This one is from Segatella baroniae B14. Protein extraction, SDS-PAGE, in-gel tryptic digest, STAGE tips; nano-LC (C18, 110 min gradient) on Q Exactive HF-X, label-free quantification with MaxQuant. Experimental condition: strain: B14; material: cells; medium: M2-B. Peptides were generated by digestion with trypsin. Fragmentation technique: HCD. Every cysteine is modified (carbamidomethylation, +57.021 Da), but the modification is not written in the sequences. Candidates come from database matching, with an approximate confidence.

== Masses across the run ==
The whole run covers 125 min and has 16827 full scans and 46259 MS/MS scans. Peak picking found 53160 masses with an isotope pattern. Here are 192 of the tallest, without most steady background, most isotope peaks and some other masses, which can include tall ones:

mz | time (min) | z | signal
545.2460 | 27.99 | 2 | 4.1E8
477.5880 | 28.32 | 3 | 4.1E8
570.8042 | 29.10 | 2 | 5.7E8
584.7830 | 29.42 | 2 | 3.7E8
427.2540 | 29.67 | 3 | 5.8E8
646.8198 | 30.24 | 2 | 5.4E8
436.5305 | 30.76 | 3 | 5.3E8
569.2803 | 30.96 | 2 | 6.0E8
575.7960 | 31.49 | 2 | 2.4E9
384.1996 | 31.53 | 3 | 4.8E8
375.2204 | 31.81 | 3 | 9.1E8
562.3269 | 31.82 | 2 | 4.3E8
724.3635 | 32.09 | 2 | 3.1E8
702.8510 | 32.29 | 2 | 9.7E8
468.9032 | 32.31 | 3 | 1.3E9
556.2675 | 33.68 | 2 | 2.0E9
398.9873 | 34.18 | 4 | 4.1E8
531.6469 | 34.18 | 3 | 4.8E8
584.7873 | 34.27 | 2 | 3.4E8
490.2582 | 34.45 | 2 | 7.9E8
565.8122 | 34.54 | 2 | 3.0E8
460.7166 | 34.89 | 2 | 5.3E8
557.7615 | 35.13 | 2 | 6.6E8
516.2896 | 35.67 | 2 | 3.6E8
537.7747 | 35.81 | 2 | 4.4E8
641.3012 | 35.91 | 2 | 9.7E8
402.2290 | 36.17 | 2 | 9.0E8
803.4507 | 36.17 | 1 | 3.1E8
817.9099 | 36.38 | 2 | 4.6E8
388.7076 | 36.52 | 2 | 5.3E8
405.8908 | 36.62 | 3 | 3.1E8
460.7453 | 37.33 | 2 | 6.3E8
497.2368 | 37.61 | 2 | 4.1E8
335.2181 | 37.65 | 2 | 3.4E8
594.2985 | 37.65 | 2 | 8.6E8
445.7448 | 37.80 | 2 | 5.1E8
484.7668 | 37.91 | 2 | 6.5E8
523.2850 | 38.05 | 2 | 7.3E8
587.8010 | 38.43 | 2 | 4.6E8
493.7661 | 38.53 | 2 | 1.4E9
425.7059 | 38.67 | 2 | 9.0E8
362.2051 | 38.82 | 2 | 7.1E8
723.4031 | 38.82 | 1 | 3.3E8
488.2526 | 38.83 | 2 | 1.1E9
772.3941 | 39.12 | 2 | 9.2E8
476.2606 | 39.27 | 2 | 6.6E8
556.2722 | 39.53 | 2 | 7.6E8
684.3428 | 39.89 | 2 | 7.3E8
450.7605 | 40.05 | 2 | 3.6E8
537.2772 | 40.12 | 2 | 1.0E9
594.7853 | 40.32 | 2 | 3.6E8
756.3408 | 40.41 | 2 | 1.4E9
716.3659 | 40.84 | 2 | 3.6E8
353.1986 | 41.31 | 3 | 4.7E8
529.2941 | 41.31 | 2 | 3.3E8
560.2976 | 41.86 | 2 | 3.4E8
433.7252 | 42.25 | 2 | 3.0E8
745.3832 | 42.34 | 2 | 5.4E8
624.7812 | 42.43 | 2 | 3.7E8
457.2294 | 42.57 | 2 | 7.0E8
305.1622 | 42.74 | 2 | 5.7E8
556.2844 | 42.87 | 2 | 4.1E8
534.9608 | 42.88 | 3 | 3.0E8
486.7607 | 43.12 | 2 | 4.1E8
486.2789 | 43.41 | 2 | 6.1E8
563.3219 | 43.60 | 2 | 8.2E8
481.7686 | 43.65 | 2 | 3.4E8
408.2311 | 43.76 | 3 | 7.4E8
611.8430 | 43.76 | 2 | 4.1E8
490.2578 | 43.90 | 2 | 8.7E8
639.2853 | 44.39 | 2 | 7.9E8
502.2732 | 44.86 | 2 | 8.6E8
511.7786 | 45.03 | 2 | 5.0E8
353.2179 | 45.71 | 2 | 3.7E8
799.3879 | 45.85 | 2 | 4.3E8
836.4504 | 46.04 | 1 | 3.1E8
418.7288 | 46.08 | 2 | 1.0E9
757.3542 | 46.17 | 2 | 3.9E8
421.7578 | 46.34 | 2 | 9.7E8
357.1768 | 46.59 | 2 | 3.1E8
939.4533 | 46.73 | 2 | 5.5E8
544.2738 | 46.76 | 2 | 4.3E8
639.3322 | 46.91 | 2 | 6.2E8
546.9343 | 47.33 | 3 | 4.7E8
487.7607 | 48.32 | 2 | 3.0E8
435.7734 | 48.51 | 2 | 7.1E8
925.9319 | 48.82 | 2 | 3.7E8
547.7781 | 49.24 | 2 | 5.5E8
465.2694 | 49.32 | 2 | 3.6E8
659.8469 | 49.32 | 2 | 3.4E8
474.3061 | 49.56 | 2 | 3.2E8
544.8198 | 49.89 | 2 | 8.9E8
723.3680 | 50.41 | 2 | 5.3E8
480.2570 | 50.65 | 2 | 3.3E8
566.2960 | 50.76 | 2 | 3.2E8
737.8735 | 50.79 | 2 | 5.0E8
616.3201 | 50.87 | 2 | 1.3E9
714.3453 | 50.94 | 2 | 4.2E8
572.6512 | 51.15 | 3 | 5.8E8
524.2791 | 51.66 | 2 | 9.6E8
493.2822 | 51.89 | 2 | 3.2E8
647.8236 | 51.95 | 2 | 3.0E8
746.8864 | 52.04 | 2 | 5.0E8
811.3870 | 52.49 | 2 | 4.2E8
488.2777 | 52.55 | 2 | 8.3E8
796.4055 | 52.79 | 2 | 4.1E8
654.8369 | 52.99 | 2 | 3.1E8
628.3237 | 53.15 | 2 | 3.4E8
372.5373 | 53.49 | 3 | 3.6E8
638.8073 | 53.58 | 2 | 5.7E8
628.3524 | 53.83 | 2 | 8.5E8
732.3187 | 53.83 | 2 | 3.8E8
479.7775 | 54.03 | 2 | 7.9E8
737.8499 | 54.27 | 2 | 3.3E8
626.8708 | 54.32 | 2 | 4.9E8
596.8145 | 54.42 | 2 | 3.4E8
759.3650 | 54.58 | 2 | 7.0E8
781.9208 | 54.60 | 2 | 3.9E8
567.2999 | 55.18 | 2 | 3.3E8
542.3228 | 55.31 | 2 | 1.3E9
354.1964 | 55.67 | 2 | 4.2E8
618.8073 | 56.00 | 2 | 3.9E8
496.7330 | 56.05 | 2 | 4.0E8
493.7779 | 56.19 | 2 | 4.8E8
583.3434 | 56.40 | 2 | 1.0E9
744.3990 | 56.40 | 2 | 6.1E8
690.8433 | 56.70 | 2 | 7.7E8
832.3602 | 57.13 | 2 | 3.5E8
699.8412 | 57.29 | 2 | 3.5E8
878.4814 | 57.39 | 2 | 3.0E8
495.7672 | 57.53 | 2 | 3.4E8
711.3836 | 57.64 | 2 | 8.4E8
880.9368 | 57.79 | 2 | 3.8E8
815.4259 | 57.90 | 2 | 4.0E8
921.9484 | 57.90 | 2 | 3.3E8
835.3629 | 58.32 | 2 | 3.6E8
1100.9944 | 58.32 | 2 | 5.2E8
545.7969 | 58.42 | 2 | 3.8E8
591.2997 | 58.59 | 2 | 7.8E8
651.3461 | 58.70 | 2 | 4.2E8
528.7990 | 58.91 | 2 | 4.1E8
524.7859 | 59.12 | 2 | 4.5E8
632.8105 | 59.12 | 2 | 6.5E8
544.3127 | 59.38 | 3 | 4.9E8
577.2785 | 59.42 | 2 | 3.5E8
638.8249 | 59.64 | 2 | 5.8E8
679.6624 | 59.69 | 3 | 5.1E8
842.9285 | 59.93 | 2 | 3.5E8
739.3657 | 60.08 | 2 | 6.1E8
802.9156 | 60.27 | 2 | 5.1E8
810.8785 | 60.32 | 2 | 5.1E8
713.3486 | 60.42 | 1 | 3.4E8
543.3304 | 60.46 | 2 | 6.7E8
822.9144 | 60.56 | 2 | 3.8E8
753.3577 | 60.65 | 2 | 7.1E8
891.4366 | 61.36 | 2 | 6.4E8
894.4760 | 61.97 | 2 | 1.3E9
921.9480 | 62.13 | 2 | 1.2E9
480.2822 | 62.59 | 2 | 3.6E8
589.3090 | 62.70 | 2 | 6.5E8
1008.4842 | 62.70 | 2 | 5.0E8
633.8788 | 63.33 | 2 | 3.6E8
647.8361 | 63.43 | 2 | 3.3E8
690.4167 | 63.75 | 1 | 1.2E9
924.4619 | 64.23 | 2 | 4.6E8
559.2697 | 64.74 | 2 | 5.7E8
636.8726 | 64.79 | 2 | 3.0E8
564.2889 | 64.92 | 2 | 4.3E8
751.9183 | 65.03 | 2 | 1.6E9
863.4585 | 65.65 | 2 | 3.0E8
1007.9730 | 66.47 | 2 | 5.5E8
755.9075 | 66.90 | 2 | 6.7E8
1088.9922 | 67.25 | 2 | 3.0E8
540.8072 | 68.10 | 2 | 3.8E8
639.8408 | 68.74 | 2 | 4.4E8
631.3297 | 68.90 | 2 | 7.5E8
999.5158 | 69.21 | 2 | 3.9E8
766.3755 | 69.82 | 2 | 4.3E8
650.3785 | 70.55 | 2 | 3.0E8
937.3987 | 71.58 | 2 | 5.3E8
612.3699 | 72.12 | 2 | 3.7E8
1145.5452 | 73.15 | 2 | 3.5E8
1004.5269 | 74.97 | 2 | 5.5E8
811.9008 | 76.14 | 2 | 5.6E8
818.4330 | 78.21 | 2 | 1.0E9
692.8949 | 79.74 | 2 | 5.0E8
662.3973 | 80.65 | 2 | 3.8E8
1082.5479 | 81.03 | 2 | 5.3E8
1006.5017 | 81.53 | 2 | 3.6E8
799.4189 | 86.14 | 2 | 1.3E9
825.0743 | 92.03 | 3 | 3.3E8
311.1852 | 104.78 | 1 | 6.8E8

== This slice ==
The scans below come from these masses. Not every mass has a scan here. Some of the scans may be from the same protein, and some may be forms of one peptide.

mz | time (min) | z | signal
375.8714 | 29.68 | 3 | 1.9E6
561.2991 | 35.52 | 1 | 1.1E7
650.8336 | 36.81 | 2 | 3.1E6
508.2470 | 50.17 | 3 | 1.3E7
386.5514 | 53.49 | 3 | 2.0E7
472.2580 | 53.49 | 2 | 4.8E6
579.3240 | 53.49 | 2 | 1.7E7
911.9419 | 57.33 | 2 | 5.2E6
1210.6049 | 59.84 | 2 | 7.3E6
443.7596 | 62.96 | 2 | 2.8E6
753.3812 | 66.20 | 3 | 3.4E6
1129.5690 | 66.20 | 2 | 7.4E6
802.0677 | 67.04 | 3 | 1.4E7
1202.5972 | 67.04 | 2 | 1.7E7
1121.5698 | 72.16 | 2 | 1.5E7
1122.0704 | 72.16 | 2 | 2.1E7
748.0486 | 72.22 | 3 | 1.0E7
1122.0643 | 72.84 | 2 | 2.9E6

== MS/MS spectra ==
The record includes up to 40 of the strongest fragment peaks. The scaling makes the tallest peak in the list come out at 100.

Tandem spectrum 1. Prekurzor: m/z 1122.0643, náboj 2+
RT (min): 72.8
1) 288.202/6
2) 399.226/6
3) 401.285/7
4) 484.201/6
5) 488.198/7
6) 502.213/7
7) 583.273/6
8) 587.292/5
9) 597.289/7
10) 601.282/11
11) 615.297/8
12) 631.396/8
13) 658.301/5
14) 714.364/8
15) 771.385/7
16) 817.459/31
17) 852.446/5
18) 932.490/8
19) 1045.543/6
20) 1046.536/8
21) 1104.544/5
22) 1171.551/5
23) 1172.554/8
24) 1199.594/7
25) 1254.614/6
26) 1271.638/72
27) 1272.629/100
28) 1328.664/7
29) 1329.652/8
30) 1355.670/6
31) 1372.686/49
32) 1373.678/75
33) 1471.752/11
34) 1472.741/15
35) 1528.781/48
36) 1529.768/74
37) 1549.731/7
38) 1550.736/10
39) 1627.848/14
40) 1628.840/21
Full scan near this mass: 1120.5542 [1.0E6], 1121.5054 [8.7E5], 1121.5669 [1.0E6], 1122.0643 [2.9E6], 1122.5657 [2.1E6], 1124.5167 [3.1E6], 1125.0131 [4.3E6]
Interpreted peaks:
y2: 288.20
b4: 399.23
y3: 401.29
b6-18: 597.29
b6: 615.30
y5: 631.40
b7: 714.36
b8: 771.39
y7: 817.46
b9-18: 852.45
y8: 932.49
y9: 1046.54
y11-18: 1254.61
y11: 1272.63
y12-18: 1355.67
y12: 1373.68
y13: 1472.74
y14: 1529.77
y15: 1628.84
Peptide: GIIDSEVGVTPENN[Deamidated]GEMVILR (high)

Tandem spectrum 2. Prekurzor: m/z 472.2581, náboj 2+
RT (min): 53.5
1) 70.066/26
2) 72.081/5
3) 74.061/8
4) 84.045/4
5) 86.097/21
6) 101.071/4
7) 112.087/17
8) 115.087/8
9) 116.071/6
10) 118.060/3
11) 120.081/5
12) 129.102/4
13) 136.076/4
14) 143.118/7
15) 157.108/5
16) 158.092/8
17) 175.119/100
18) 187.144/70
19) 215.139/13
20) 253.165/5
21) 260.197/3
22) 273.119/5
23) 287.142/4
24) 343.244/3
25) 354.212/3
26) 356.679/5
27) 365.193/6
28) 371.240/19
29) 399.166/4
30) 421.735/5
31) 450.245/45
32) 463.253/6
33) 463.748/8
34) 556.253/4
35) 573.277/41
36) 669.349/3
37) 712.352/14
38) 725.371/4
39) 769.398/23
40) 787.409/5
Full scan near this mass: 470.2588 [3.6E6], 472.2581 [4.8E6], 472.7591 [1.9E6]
Interpreted peaks:
immonium P: 70.07
a1: 74.06
immonium L/I: 86.10
immonium R-17: 112.09
y1-18: 157.11
y1-17: 158.09
y1: 175.12
a2: 187.14
b2: 215.14
y2-17: 273.12
y4(2+): 287.14
a3: 343.24
b3-17: 354.21
y5-17(2+): 356.68
y5(2+): 365.19
b3: 371.24
internal-PWD: 399.17
y6(2+): 421.74
precursor-18(2+): 463.25
precursor-17(2+): 463.75
y4-17: 556.25
y4: 573.28
y5-17: 712.35
b6: 769.40
Peptide: TIRPWDR (high)

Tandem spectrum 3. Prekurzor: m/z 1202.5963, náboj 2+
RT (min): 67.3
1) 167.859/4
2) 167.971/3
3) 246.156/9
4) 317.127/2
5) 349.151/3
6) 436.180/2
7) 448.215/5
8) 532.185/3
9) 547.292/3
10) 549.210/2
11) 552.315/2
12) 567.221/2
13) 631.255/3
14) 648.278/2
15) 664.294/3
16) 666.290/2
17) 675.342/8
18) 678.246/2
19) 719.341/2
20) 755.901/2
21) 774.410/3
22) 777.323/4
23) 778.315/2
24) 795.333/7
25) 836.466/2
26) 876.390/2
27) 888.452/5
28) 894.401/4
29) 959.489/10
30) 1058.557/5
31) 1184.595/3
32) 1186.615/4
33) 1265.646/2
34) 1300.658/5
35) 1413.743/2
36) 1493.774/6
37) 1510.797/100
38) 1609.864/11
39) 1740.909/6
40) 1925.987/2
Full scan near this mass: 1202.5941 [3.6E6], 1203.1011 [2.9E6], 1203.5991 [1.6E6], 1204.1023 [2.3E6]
Interpreted peaks:
y2: 246.16
internal-GQM: 317.13
internal-YGQ: 349.15
internal-SYGQ: 436.18
y4: 448.22
internal-PLNQV: 552.32
b6: 664.29
y6: 675.34
y14(2+): 755.90
y7: 774.41
b7-18: 777.32
b7: 795.33
b8-18: 876.39
y8: 888.45
b8: 894.40
y9: 959.49
y10: 1058.56
y11: 1186.62
y12: 1300.66
y13: 1413.74
y14-17: 1493.77
y14: 1510.80
y15: 1609.86
y16: 1740.91
y18: 1925.99
Peptide: VESYGQMVPLNQVANVQVSDAR (very high)

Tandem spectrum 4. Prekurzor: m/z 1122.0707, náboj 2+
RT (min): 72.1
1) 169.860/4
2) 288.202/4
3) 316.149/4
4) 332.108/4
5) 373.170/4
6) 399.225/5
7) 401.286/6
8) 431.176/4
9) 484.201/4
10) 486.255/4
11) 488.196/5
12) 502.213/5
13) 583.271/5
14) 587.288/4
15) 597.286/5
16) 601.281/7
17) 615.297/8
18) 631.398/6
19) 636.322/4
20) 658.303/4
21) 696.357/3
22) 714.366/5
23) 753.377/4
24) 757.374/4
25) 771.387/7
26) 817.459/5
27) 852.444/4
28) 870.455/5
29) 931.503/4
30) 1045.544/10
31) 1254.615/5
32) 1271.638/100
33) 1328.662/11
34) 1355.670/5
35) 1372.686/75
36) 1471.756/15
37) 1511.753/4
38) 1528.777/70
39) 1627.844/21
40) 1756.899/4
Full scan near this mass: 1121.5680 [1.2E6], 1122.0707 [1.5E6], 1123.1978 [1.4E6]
Interpreted peaks:
y2: 288.20
internal-IDS: 316.15
internal-DSE: 332.11
internal-SEVG: 373.17
b4: 399.23
y3: 401.29
internal-DSEV: 431.18
b5: 486.26
b6-18: 597.29
b6: 615.30
y5: 631.40
y11(2+): 636.32
b7-18: 696.36
b7: 714.37
b8-18: 753.38
b8: 771.39
y7: 817.46
b9-18: 852.44
b9: 870.46
y8: 931.50
y9: 1045.54
y11-17: 1254.62
y11: 1271.64
y12-17: 1355.67
y12: 1372.69
y13: 1471.76
y14-17: 1511.75
y14: 1528.78
y15: 1627.84
y16: 1756.90
Peptide: GIIDSEVGVTPENNGEMVILR at M+1 (very high)

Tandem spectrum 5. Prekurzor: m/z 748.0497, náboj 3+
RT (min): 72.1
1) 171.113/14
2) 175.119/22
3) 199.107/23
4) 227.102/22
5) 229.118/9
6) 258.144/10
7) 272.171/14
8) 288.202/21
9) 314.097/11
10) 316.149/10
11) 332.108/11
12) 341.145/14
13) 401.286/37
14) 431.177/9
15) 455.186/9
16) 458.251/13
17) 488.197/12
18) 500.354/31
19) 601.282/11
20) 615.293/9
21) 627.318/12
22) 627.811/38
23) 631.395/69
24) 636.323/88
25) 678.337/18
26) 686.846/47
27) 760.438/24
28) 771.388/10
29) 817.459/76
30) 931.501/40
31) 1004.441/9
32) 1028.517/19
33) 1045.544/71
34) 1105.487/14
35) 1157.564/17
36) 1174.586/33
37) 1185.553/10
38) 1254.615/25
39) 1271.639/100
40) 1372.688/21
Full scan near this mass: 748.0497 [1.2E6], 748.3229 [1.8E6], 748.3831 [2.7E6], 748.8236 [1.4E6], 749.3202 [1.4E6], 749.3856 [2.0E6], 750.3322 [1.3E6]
Relative to scan 1, the neutral mass is about 0.99 Da lighter. The peaks in common include scan 1's b6, b8, y2, y3, y5 and y7. Shifted by that mass: that scan's y8 to 931.50, y9 to 1045.54, y11 to 1271.64, y12 to 1372.69.
Interpreted peaks:
b2: 171.11
y1: 175.12
internal-TP: 199.11
internal-PE: 227.10
internal-ID: 229.12
internal-GVT: 258.14
y2: 288.20
internal-DSE-18: 314.10
internal-IDS: 316.15
internal-DSE: 332.11
internal-PEN: 341.15
y3: 401.29
internal-DSEV: 431.18
internal-PENN: 455.19
y4: 500.35
b6: 615.29
y11-18(2+): 627.32
y11-17(2+): 627.81
y5: 631.40
y11(2+): 636.32
y12-17(2+): 678.34
y12(2+): 686.85
y6: 760.44
b8: 771.39
y7: 817.46
y8: 931.50
y9-17: 1028.52
y9: 1045.54
y10-17: 1157.56
y10: 1174.59
y11-17: 1254.62
y11: 1271.64
y12: 1372.69
Peptide: GIIDSEVGVTPENNGEMVILR (very high)

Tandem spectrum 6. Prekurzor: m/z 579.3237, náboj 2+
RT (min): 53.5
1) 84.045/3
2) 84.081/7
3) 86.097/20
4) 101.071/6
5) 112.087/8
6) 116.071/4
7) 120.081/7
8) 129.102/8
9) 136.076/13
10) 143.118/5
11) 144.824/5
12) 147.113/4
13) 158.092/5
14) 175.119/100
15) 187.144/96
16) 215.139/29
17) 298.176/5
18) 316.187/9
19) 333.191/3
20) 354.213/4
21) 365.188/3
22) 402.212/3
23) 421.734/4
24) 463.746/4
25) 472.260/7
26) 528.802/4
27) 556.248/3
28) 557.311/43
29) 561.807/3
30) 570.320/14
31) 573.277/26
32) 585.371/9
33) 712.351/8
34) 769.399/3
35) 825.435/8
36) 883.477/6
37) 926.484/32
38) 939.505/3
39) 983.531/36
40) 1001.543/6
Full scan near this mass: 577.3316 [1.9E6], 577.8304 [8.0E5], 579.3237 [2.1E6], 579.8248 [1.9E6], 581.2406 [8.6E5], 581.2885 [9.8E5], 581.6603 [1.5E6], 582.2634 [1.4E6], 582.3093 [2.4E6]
Relative to scan 2, the neutral mass is about 214.13 Da heavier. The two peak together, so the shorter may have broken off the longer in the ion source. The peaks in common include scan 2's b2, y1, y4 and y6(2+). Moved by the same mass, divided by the ion's charge: that scan's b3 to 585.37 (b5 here), b6 to 983.53 (b8 here), y5(2+) to 472.26 (y7(2+) here).
Interpreted peaks:
immonium L/I: 86.10
immonium R-17: 112.09
y1-17: 158.09
y1: 175.12
a2: 187.14
b2: 215.14
b3-18: 298.18
b3: 316.19
y6(2+): 421.73
y7-17(2+): 463.75
y7(2+): 472.26
y8(2+): 528.80
y4-17: 556.25
precursor-18(2+): 570.32
y4: 573.28
b5: 585.37
y5-17: 712.35
y6-17: 825.44
y7-17: 926.48
b8: 983.53
Peptide: TITIRPWDR (very high)

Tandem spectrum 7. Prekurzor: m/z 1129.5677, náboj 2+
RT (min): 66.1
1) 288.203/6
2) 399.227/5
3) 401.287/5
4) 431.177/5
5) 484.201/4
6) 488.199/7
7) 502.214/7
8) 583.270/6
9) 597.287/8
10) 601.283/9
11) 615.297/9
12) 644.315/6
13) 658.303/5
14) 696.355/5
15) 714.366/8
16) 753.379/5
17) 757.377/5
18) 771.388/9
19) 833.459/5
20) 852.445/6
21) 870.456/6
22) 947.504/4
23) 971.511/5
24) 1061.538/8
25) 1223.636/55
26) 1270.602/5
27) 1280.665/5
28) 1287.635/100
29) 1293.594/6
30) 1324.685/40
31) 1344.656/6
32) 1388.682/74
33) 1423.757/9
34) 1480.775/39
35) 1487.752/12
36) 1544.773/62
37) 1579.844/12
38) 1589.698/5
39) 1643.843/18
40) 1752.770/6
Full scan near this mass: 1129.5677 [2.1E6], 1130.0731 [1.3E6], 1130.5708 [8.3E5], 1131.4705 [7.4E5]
Relative to scan 5, this peptide measures about 15.99 Da heavier. Shared peaks include scan 5's b6, b8, y2 and y3. Shifted by that mass, divided by the ion's charge: that scan's y7 to 833.46, y8 to 947.50, y9 to 1061.54, y11 to 1287.64, y11(2+) to 644.32.
Interpreted peaks:
y2: 288.20
b4: 399.23
y3: 401.29
internal-DSEV: 431.18
b6-18: 597.29
b6: 615.30
y11(2+): 644.32
b7-18: 696.36
b7: 714.37
b8-18: 753.38
b8: 771.39
y7: 833.46
b9-18: 852.45
b9: 870.46
y8: 947.50
b10: 971.51
y9: 1061.54
y11-64: 1223.64
y11-17: 1270.60
y11: 1287.64
y12-64: 1324.69
y12: 1388.68
y13-64: 1423.76
y14-64: 1480.78
y13: 1487.75
y14: 1544.77
y15-64: 1579.84
y15: 1643.84
Peptide: GIIDSEVGVTPENNGEM[Oxidation]VILR (very high)

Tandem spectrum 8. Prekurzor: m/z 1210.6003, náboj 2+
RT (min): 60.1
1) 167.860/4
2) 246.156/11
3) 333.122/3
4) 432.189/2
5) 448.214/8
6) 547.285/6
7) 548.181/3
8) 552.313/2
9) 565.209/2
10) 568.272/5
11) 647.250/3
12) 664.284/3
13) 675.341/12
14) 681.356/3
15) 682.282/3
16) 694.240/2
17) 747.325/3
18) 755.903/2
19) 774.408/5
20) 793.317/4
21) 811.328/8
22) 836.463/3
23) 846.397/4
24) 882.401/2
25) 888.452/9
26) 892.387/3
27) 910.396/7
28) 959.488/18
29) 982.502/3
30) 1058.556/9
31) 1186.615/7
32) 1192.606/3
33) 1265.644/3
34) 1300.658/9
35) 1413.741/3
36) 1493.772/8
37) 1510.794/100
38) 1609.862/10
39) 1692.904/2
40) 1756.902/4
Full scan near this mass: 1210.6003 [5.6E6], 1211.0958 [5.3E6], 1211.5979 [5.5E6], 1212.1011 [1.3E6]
Relative to scan 3, this peptide measures about 16.01 Da heavier. Shared peaks include scan 3's y9, y10, y11, y12, y13, y14, y14(2+) and y15. Shifted by that mass: that scan's b7 to 811.33, b8 to 910.40, y16 to 1756.90.
Interpreted peaks:
y2: 246.16
internal-GQM[Oxidation]: 333.12
internal-GQM[Oxidation]V: 432.19
y4: 448.21
y5: 547.29
internal-PLNQV: 552.31
y6: 675.34
b7-64: 747.33
y14(2+): 755.90
y7: 774.41
b7-18: 793.32
b7: 811.33
b8-64: 846.40
a8: 882.40
y8: 888.45
b8-18: 892.39
b8: 910.40
y9: 959.49
y10: 1058.56
y11: 1186.62
y12: 1300.66
y13: 1413.74
y14-17: 1493.77
y14: 1510.79
y15: 1609.86
y16-64: 1692.90
y16: 1756.90
Peptide: VESYGQM[Oxidation]VPLNQVANVQVSDAR (very high)

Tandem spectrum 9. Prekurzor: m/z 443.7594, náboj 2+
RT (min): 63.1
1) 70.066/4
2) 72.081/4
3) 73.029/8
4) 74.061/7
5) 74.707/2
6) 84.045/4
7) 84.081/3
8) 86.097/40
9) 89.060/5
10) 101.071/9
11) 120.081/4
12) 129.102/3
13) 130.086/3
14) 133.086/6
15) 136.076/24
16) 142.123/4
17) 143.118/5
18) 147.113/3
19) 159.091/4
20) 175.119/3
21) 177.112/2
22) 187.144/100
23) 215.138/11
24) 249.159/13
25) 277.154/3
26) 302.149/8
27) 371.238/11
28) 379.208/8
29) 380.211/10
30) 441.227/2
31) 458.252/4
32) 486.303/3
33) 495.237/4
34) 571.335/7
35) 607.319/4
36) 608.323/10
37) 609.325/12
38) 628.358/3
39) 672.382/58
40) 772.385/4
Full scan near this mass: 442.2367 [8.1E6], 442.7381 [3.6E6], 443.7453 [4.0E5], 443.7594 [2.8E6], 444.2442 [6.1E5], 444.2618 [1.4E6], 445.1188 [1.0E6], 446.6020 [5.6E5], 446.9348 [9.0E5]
Interpreted peaks:
immonium P: 70.07
a1: 74.06
immonium L/I: 86.10
immonium W: 159.09
a2: 187.14
b2: 215.14
y2: 302.15
internal-TIR: 371.24
y3-17: 441.23
y3: 458.25
y4: 571.34
y5: 672.38
Peptide: TITIRPW (high)

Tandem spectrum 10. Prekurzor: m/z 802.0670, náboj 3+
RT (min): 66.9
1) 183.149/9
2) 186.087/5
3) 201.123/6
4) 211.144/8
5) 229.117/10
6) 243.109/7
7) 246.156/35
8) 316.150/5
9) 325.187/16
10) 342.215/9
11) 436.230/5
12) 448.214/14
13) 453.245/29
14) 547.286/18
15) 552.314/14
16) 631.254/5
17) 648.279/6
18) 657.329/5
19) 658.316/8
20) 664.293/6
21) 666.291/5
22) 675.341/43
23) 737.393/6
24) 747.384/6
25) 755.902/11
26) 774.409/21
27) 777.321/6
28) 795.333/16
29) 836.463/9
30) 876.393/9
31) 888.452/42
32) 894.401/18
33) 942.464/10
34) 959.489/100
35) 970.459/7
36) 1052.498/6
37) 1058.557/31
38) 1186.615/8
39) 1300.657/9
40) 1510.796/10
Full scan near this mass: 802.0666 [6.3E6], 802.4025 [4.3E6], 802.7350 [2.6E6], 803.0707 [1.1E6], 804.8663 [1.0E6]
Same neutral mass as scan 3, in a different charge state and at about the same time. Shared peaks include that scan's y7, y8, y9, y10, y11, y12, y14 and y14(2+).
Interpreted peaks:
internal-PL-28: 183.15
internal-GQ: 186.09
a2: 201.12
internal-PL: 211.14
b2: 229.12
internal-NQ: 243.11
y2: 246.16
b3: 316.15
internal-PLN: 325.19
y4: 448.21
internal-PLNQ: 453.25
y5: 547.29
internal-PLNQV: 552.31
y6-18: 657.33
y6-17: 658.32
b6: 664.29
y6: 675.34
y14-17(2+): 747.38
y14(2+): 755.90
y7: 774.41
b7-18: 777.32
b7: 795.33
b8-18: 876.39
y8: 888.45
b8: 894.40
y9-17: 942.46
y9: 959.49
y10: 1058.56
y11: 1186.62
y12: 1300.66
y14: 1510.80
Peptide: VESYGQMVPLNQVANVQVSDAR (very high)

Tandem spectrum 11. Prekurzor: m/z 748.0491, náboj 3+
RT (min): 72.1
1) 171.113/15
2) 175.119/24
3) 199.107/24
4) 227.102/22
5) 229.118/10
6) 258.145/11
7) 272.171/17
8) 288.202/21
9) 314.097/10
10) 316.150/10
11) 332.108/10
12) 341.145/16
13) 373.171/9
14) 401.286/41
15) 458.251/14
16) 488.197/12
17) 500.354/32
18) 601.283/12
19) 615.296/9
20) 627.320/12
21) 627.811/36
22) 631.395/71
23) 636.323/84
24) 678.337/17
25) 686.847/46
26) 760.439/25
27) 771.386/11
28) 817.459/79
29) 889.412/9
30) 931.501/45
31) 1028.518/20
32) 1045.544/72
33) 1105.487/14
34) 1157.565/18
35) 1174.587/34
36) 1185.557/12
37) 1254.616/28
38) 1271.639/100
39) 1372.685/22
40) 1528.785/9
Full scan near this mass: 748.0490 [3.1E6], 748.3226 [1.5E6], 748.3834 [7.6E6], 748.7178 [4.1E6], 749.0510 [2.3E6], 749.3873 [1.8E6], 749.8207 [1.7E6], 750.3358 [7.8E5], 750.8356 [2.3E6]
Same precursor as scan 5 and at about the same time. Recurring here: that scan's y7, y8, y9, y10, y11, y11(2+), y12 and y12(2+).
Interpreted peaks:
b2: 171.11
y1: 175.12
internal-TP: 199.11
internal-PE: 227.10
internal-ID: 229.12
internal-GVT: 258.15
y2: 288.20
internal-DSE-18: 314.10
internal-IDS: 316.15
internal-DSE: 332.11
internal-PEN: 341.15
internal-SEVG: 373.17
y3: 401.29
y4: 500.35
b6: 615.30
y11-18(2+): 627.32
y11-17(2+): 627.81
y5: 631.40
y11(2+): 636.32
y12-17(2+): 678.34
y12(2+): 686.85
y6: 760.44
b8: 771.39
y7: 817.46
y8: 931.50
y9-17: 1028.52
y9: 1045.54
y10-17: 1157.57
y10: 1174.59
y11-17: 1254.62
y11: 1271.64
y12: 1372.69
y14: 1528.79
Peptide: GIIDSEVGVTPENNGEMVILR (very high)

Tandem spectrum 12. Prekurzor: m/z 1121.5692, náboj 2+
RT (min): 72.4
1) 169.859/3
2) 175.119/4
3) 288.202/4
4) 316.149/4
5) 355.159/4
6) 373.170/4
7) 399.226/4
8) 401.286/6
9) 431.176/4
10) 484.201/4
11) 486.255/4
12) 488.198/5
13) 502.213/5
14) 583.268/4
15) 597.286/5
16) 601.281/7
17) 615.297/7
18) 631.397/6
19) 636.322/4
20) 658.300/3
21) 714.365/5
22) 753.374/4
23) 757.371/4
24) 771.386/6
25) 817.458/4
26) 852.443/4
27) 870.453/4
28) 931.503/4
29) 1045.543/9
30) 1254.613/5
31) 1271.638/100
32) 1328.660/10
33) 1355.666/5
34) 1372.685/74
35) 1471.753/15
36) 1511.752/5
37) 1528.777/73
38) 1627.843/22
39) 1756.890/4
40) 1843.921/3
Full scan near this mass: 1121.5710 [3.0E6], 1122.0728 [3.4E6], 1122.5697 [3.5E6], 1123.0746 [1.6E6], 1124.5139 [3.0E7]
The same neutral mass as scan 11, in a different charge state and at about the same time. Shared peaks include that scan's y5, y7, y8, y9, y11, y11(2+), y12 and y14.
Interpreted peaks:
y1: 175.12
y2: 288.20
internal-IDS: 316.15
internal-SEVG: 373.17
b4: 399.23
y3: 401.29
internal-DSEV: 431.18
b5: 486.26
b6-18: 597.29
b6: 615.30
y5: 631.40
y11(2+): 636.32
b7: 714.37
b8-18: 753.37
b8: 771.39
y7: 817.46
b9-18: 852.44
b9: 870.45
y8: 931.50
y9: 1045.54
y11-17: 1254.61
y11: 1271.64
y12-17: 1355.67
y12: 1372.69
y13: 1471.75
y14-17: 1511.75
y14: 1528.78
y15: 1627.84
y16: 1756.89
y17: 1843.92
Peptide: GIIDSEVGVTPENNGEMVILR (very high)

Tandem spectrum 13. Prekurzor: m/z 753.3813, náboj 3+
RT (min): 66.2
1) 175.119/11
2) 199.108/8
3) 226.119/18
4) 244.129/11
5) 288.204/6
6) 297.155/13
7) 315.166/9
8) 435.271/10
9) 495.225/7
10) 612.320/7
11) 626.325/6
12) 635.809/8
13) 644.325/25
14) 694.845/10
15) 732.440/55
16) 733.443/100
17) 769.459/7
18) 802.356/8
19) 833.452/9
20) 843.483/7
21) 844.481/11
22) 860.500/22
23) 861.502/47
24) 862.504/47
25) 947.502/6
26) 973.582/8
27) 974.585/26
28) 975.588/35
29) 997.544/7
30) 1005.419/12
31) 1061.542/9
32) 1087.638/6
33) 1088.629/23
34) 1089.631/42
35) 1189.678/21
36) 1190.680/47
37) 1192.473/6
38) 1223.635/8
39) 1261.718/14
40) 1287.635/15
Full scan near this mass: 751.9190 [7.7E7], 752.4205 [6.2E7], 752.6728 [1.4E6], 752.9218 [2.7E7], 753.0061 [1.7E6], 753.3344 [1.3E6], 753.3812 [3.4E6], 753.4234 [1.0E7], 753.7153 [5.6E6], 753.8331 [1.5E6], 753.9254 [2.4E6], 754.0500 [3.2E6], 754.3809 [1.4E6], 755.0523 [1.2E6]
Same neutral mass as scan 7, at another charge and at about the same time. Recurring here: scan 7's y2, y7, y8, y9, y11 and y11(2+).
Interpreted peaks:
y1: 175.12
y2: 288.20
y11-64(2+): 612.32
y11-17(2+): 635.81
y11(2+): 644.33
y12(2+): 694.85
y7-64: 769.46
y7: 833.45
y8: 947.50
y9-64: 997.54
y9: 1061.54
y11-64: 1223.64
y11: 1287.64
Peptide: GIIDSEVGVTPENNGEM[Oxidation]VILR (high)
Further peaks fit a co-eluting peptide: AATATNLQPTVLFR (2+), giving b3 244.13, b4 315.17, y3 435.27, y6 732.44, y7 860.50, y8 973.58

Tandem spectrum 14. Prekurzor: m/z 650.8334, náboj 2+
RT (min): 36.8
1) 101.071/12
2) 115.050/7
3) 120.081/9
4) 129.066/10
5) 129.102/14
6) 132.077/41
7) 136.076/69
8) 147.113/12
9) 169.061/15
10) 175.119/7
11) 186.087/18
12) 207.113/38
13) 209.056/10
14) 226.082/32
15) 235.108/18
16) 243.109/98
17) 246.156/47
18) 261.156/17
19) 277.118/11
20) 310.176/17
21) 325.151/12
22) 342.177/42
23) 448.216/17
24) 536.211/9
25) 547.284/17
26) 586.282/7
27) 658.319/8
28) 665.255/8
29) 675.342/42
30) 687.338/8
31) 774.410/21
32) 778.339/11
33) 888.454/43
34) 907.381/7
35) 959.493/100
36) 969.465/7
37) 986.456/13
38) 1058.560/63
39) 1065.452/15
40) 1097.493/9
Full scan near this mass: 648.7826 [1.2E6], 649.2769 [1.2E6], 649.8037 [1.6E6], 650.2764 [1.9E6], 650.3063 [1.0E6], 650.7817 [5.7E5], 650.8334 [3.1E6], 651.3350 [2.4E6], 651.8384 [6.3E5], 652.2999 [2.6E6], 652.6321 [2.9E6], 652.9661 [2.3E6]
Against scan 3, this peptide measures about 1103.53 Da lighter. Recurring here: scan 3's y2, y4, y6, y7, y8, y9 and y10.
Interpreted peaks:
immonium Q: 101.07
y1: 175.12
internal-AN: 186.09
b2-17: 226.08
b2: 243.11
y2: 246.16
b3-17: 325.15
b3: 342.18
y4: 448.22
y5: 547.28
y6-17: 658.32
y6: 675.34
y7: 774.41
y8: 888.45
y9: 959.49
y10: 1058.56
Peptide: NQVANVQVSDAR (very high)

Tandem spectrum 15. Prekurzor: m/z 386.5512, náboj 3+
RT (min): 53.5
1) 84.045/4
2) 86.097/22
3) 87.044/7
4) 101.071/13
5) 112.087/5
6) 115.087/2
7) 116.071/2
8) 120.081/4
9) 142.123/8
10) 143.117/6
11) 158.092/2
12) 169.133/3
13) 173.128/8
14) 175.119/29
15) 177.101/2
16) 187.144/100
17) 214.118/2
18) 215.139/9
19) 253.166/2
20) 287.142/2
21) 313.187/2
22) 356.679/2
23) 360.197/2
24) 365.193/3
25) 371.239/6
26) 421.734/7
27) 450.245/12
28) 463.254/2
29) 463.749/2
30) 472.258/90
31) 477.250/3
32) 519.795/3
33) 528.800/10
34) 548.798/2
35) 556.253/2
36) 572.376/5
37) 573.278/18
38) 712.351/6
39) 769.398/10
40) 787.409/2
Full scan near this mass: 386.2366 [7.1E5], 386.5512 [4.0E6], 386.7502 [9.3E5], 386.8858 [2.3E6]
The same neutral mass as scan 6, in a different charge state and at about the same time. Shared peaks include that scan's b2, y1, y4, y6(2+), y7(2+) and y8(2+).
Interpreted peaks:
immonium L/I: 86.10
immonium R-17: 112.09
y1-17: 158.09
y1: 175.12
a2: 187.14
b2: 215.14
y4(2+): 287.14
y5-17(2+): 356.68
y5(2+): 365.19
internal-TIR: 371.24
y6(2+): 421.73
y7-18(2+): 463.25
y7-17(2+): 463.75
y7(2+): 472.26
y8-18(2+): 519.80
y8(2+): 528.80
y4-17: 556.25
y4: 573.28
y5-17: 712.35
Peptide: TITIRPWDR (very high)

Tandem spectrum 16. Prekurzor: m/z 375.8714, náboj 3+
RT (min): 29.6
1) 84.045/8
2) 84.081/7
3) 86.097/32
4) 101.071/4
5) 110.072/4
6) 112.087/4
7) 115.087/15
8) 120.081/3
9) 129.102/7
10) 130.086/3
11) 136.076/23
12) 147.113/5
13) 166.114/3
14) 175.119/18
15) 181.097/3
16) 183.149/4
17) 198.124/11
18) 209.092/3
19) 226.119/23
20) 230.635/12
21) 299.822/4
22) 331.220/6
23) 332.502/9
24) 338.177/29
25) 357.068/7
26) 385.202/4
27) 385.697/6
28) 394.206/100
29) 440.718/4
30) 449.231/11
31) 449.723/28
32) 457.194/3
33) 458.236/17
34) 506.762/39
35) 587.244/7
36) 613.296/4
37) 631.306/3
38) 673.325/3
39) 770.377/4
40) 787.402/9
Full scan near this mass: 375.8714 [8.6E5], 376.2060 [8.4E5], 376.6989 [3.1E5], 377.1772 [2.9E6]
Interpreted peaks:
immonium E-18: 84.05
immonium L/I: 86.10
immonium Q: 101.07
immonium R-17: 112.09
y2(2+): 166.11
y1: 175.12
a2: 183.15
internal-PQ-28: 198.12
internal-PQ: 226.12
y3(2+): 230.64
y2: 331.22
y8(3+): 338.18
y6-18(2+): 385.20
y6-17(2+): 385.70
y6(2+): 394.21
y7-18(2+): 449.23
y7-17(2+): 449.72
internal-PTEE: 457.19
y7(2+): 458.24
y8(2+): 506.76
internal-PTEER: 613.30
y5-17: 673.33
y6-17: 770.38
y6: 787.40
Peptide: LPQPTEERR (very high)

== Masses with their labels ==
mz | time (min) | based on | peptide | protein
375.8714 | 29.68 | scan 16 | LPQPTEERR | frr
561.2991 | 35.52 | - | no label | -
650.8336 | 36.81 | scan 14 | NQVANVQVSDAR | frr
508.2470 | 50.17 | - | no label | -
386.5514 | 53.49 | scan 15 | TITIRPWDR | frr
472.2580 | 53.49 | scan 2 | TIRPWDR | frr
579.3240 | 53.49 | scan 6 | TITIRPWDR | frr
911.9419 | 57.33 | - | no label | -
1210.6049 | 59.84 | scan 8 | VESYGQM[Oxidation]VPLNQVANVQVSDAR | frr
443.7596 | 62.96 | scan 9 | TITIRPW | frr
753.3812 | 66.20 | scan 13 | GIIDSEVGVTPENNGEM[Oxidation]VILR | frr
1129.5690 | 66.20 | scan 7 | GIIDSEVGVTPENNGEM[Oxidation]VILR | frr
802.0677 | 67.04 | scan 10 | VESYGQMVPLNQVANVQVSDAR | frr
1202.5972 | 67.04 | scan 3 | VESYGQMVPLNQVANVQVSDAR | frr
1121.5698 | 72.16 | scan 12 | GIIDSEVGVTPENNGEMVILR | frr
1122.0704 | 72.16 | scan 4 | GIIDSEVGVTPENNGEMVILR at M+1 | frr
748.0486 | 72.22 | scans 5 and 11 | GIIDSEVGVTPENNGEMVILR | frr
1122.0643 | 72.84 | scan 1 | GIIDSEVGVTPENN[Deamidated]GEMVILR | frr

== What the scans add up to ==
- Scans 1, 2, 3, 4, 5, 6, 7, 8, 9, 10, 11, 12, 13, 14, 15 and 16: 7 peptides of Ribosome-recycling factor (frr, D8DZX2, Segatella baroniae). These scans cover residues 44-74 and 83-112 of its 186 residues.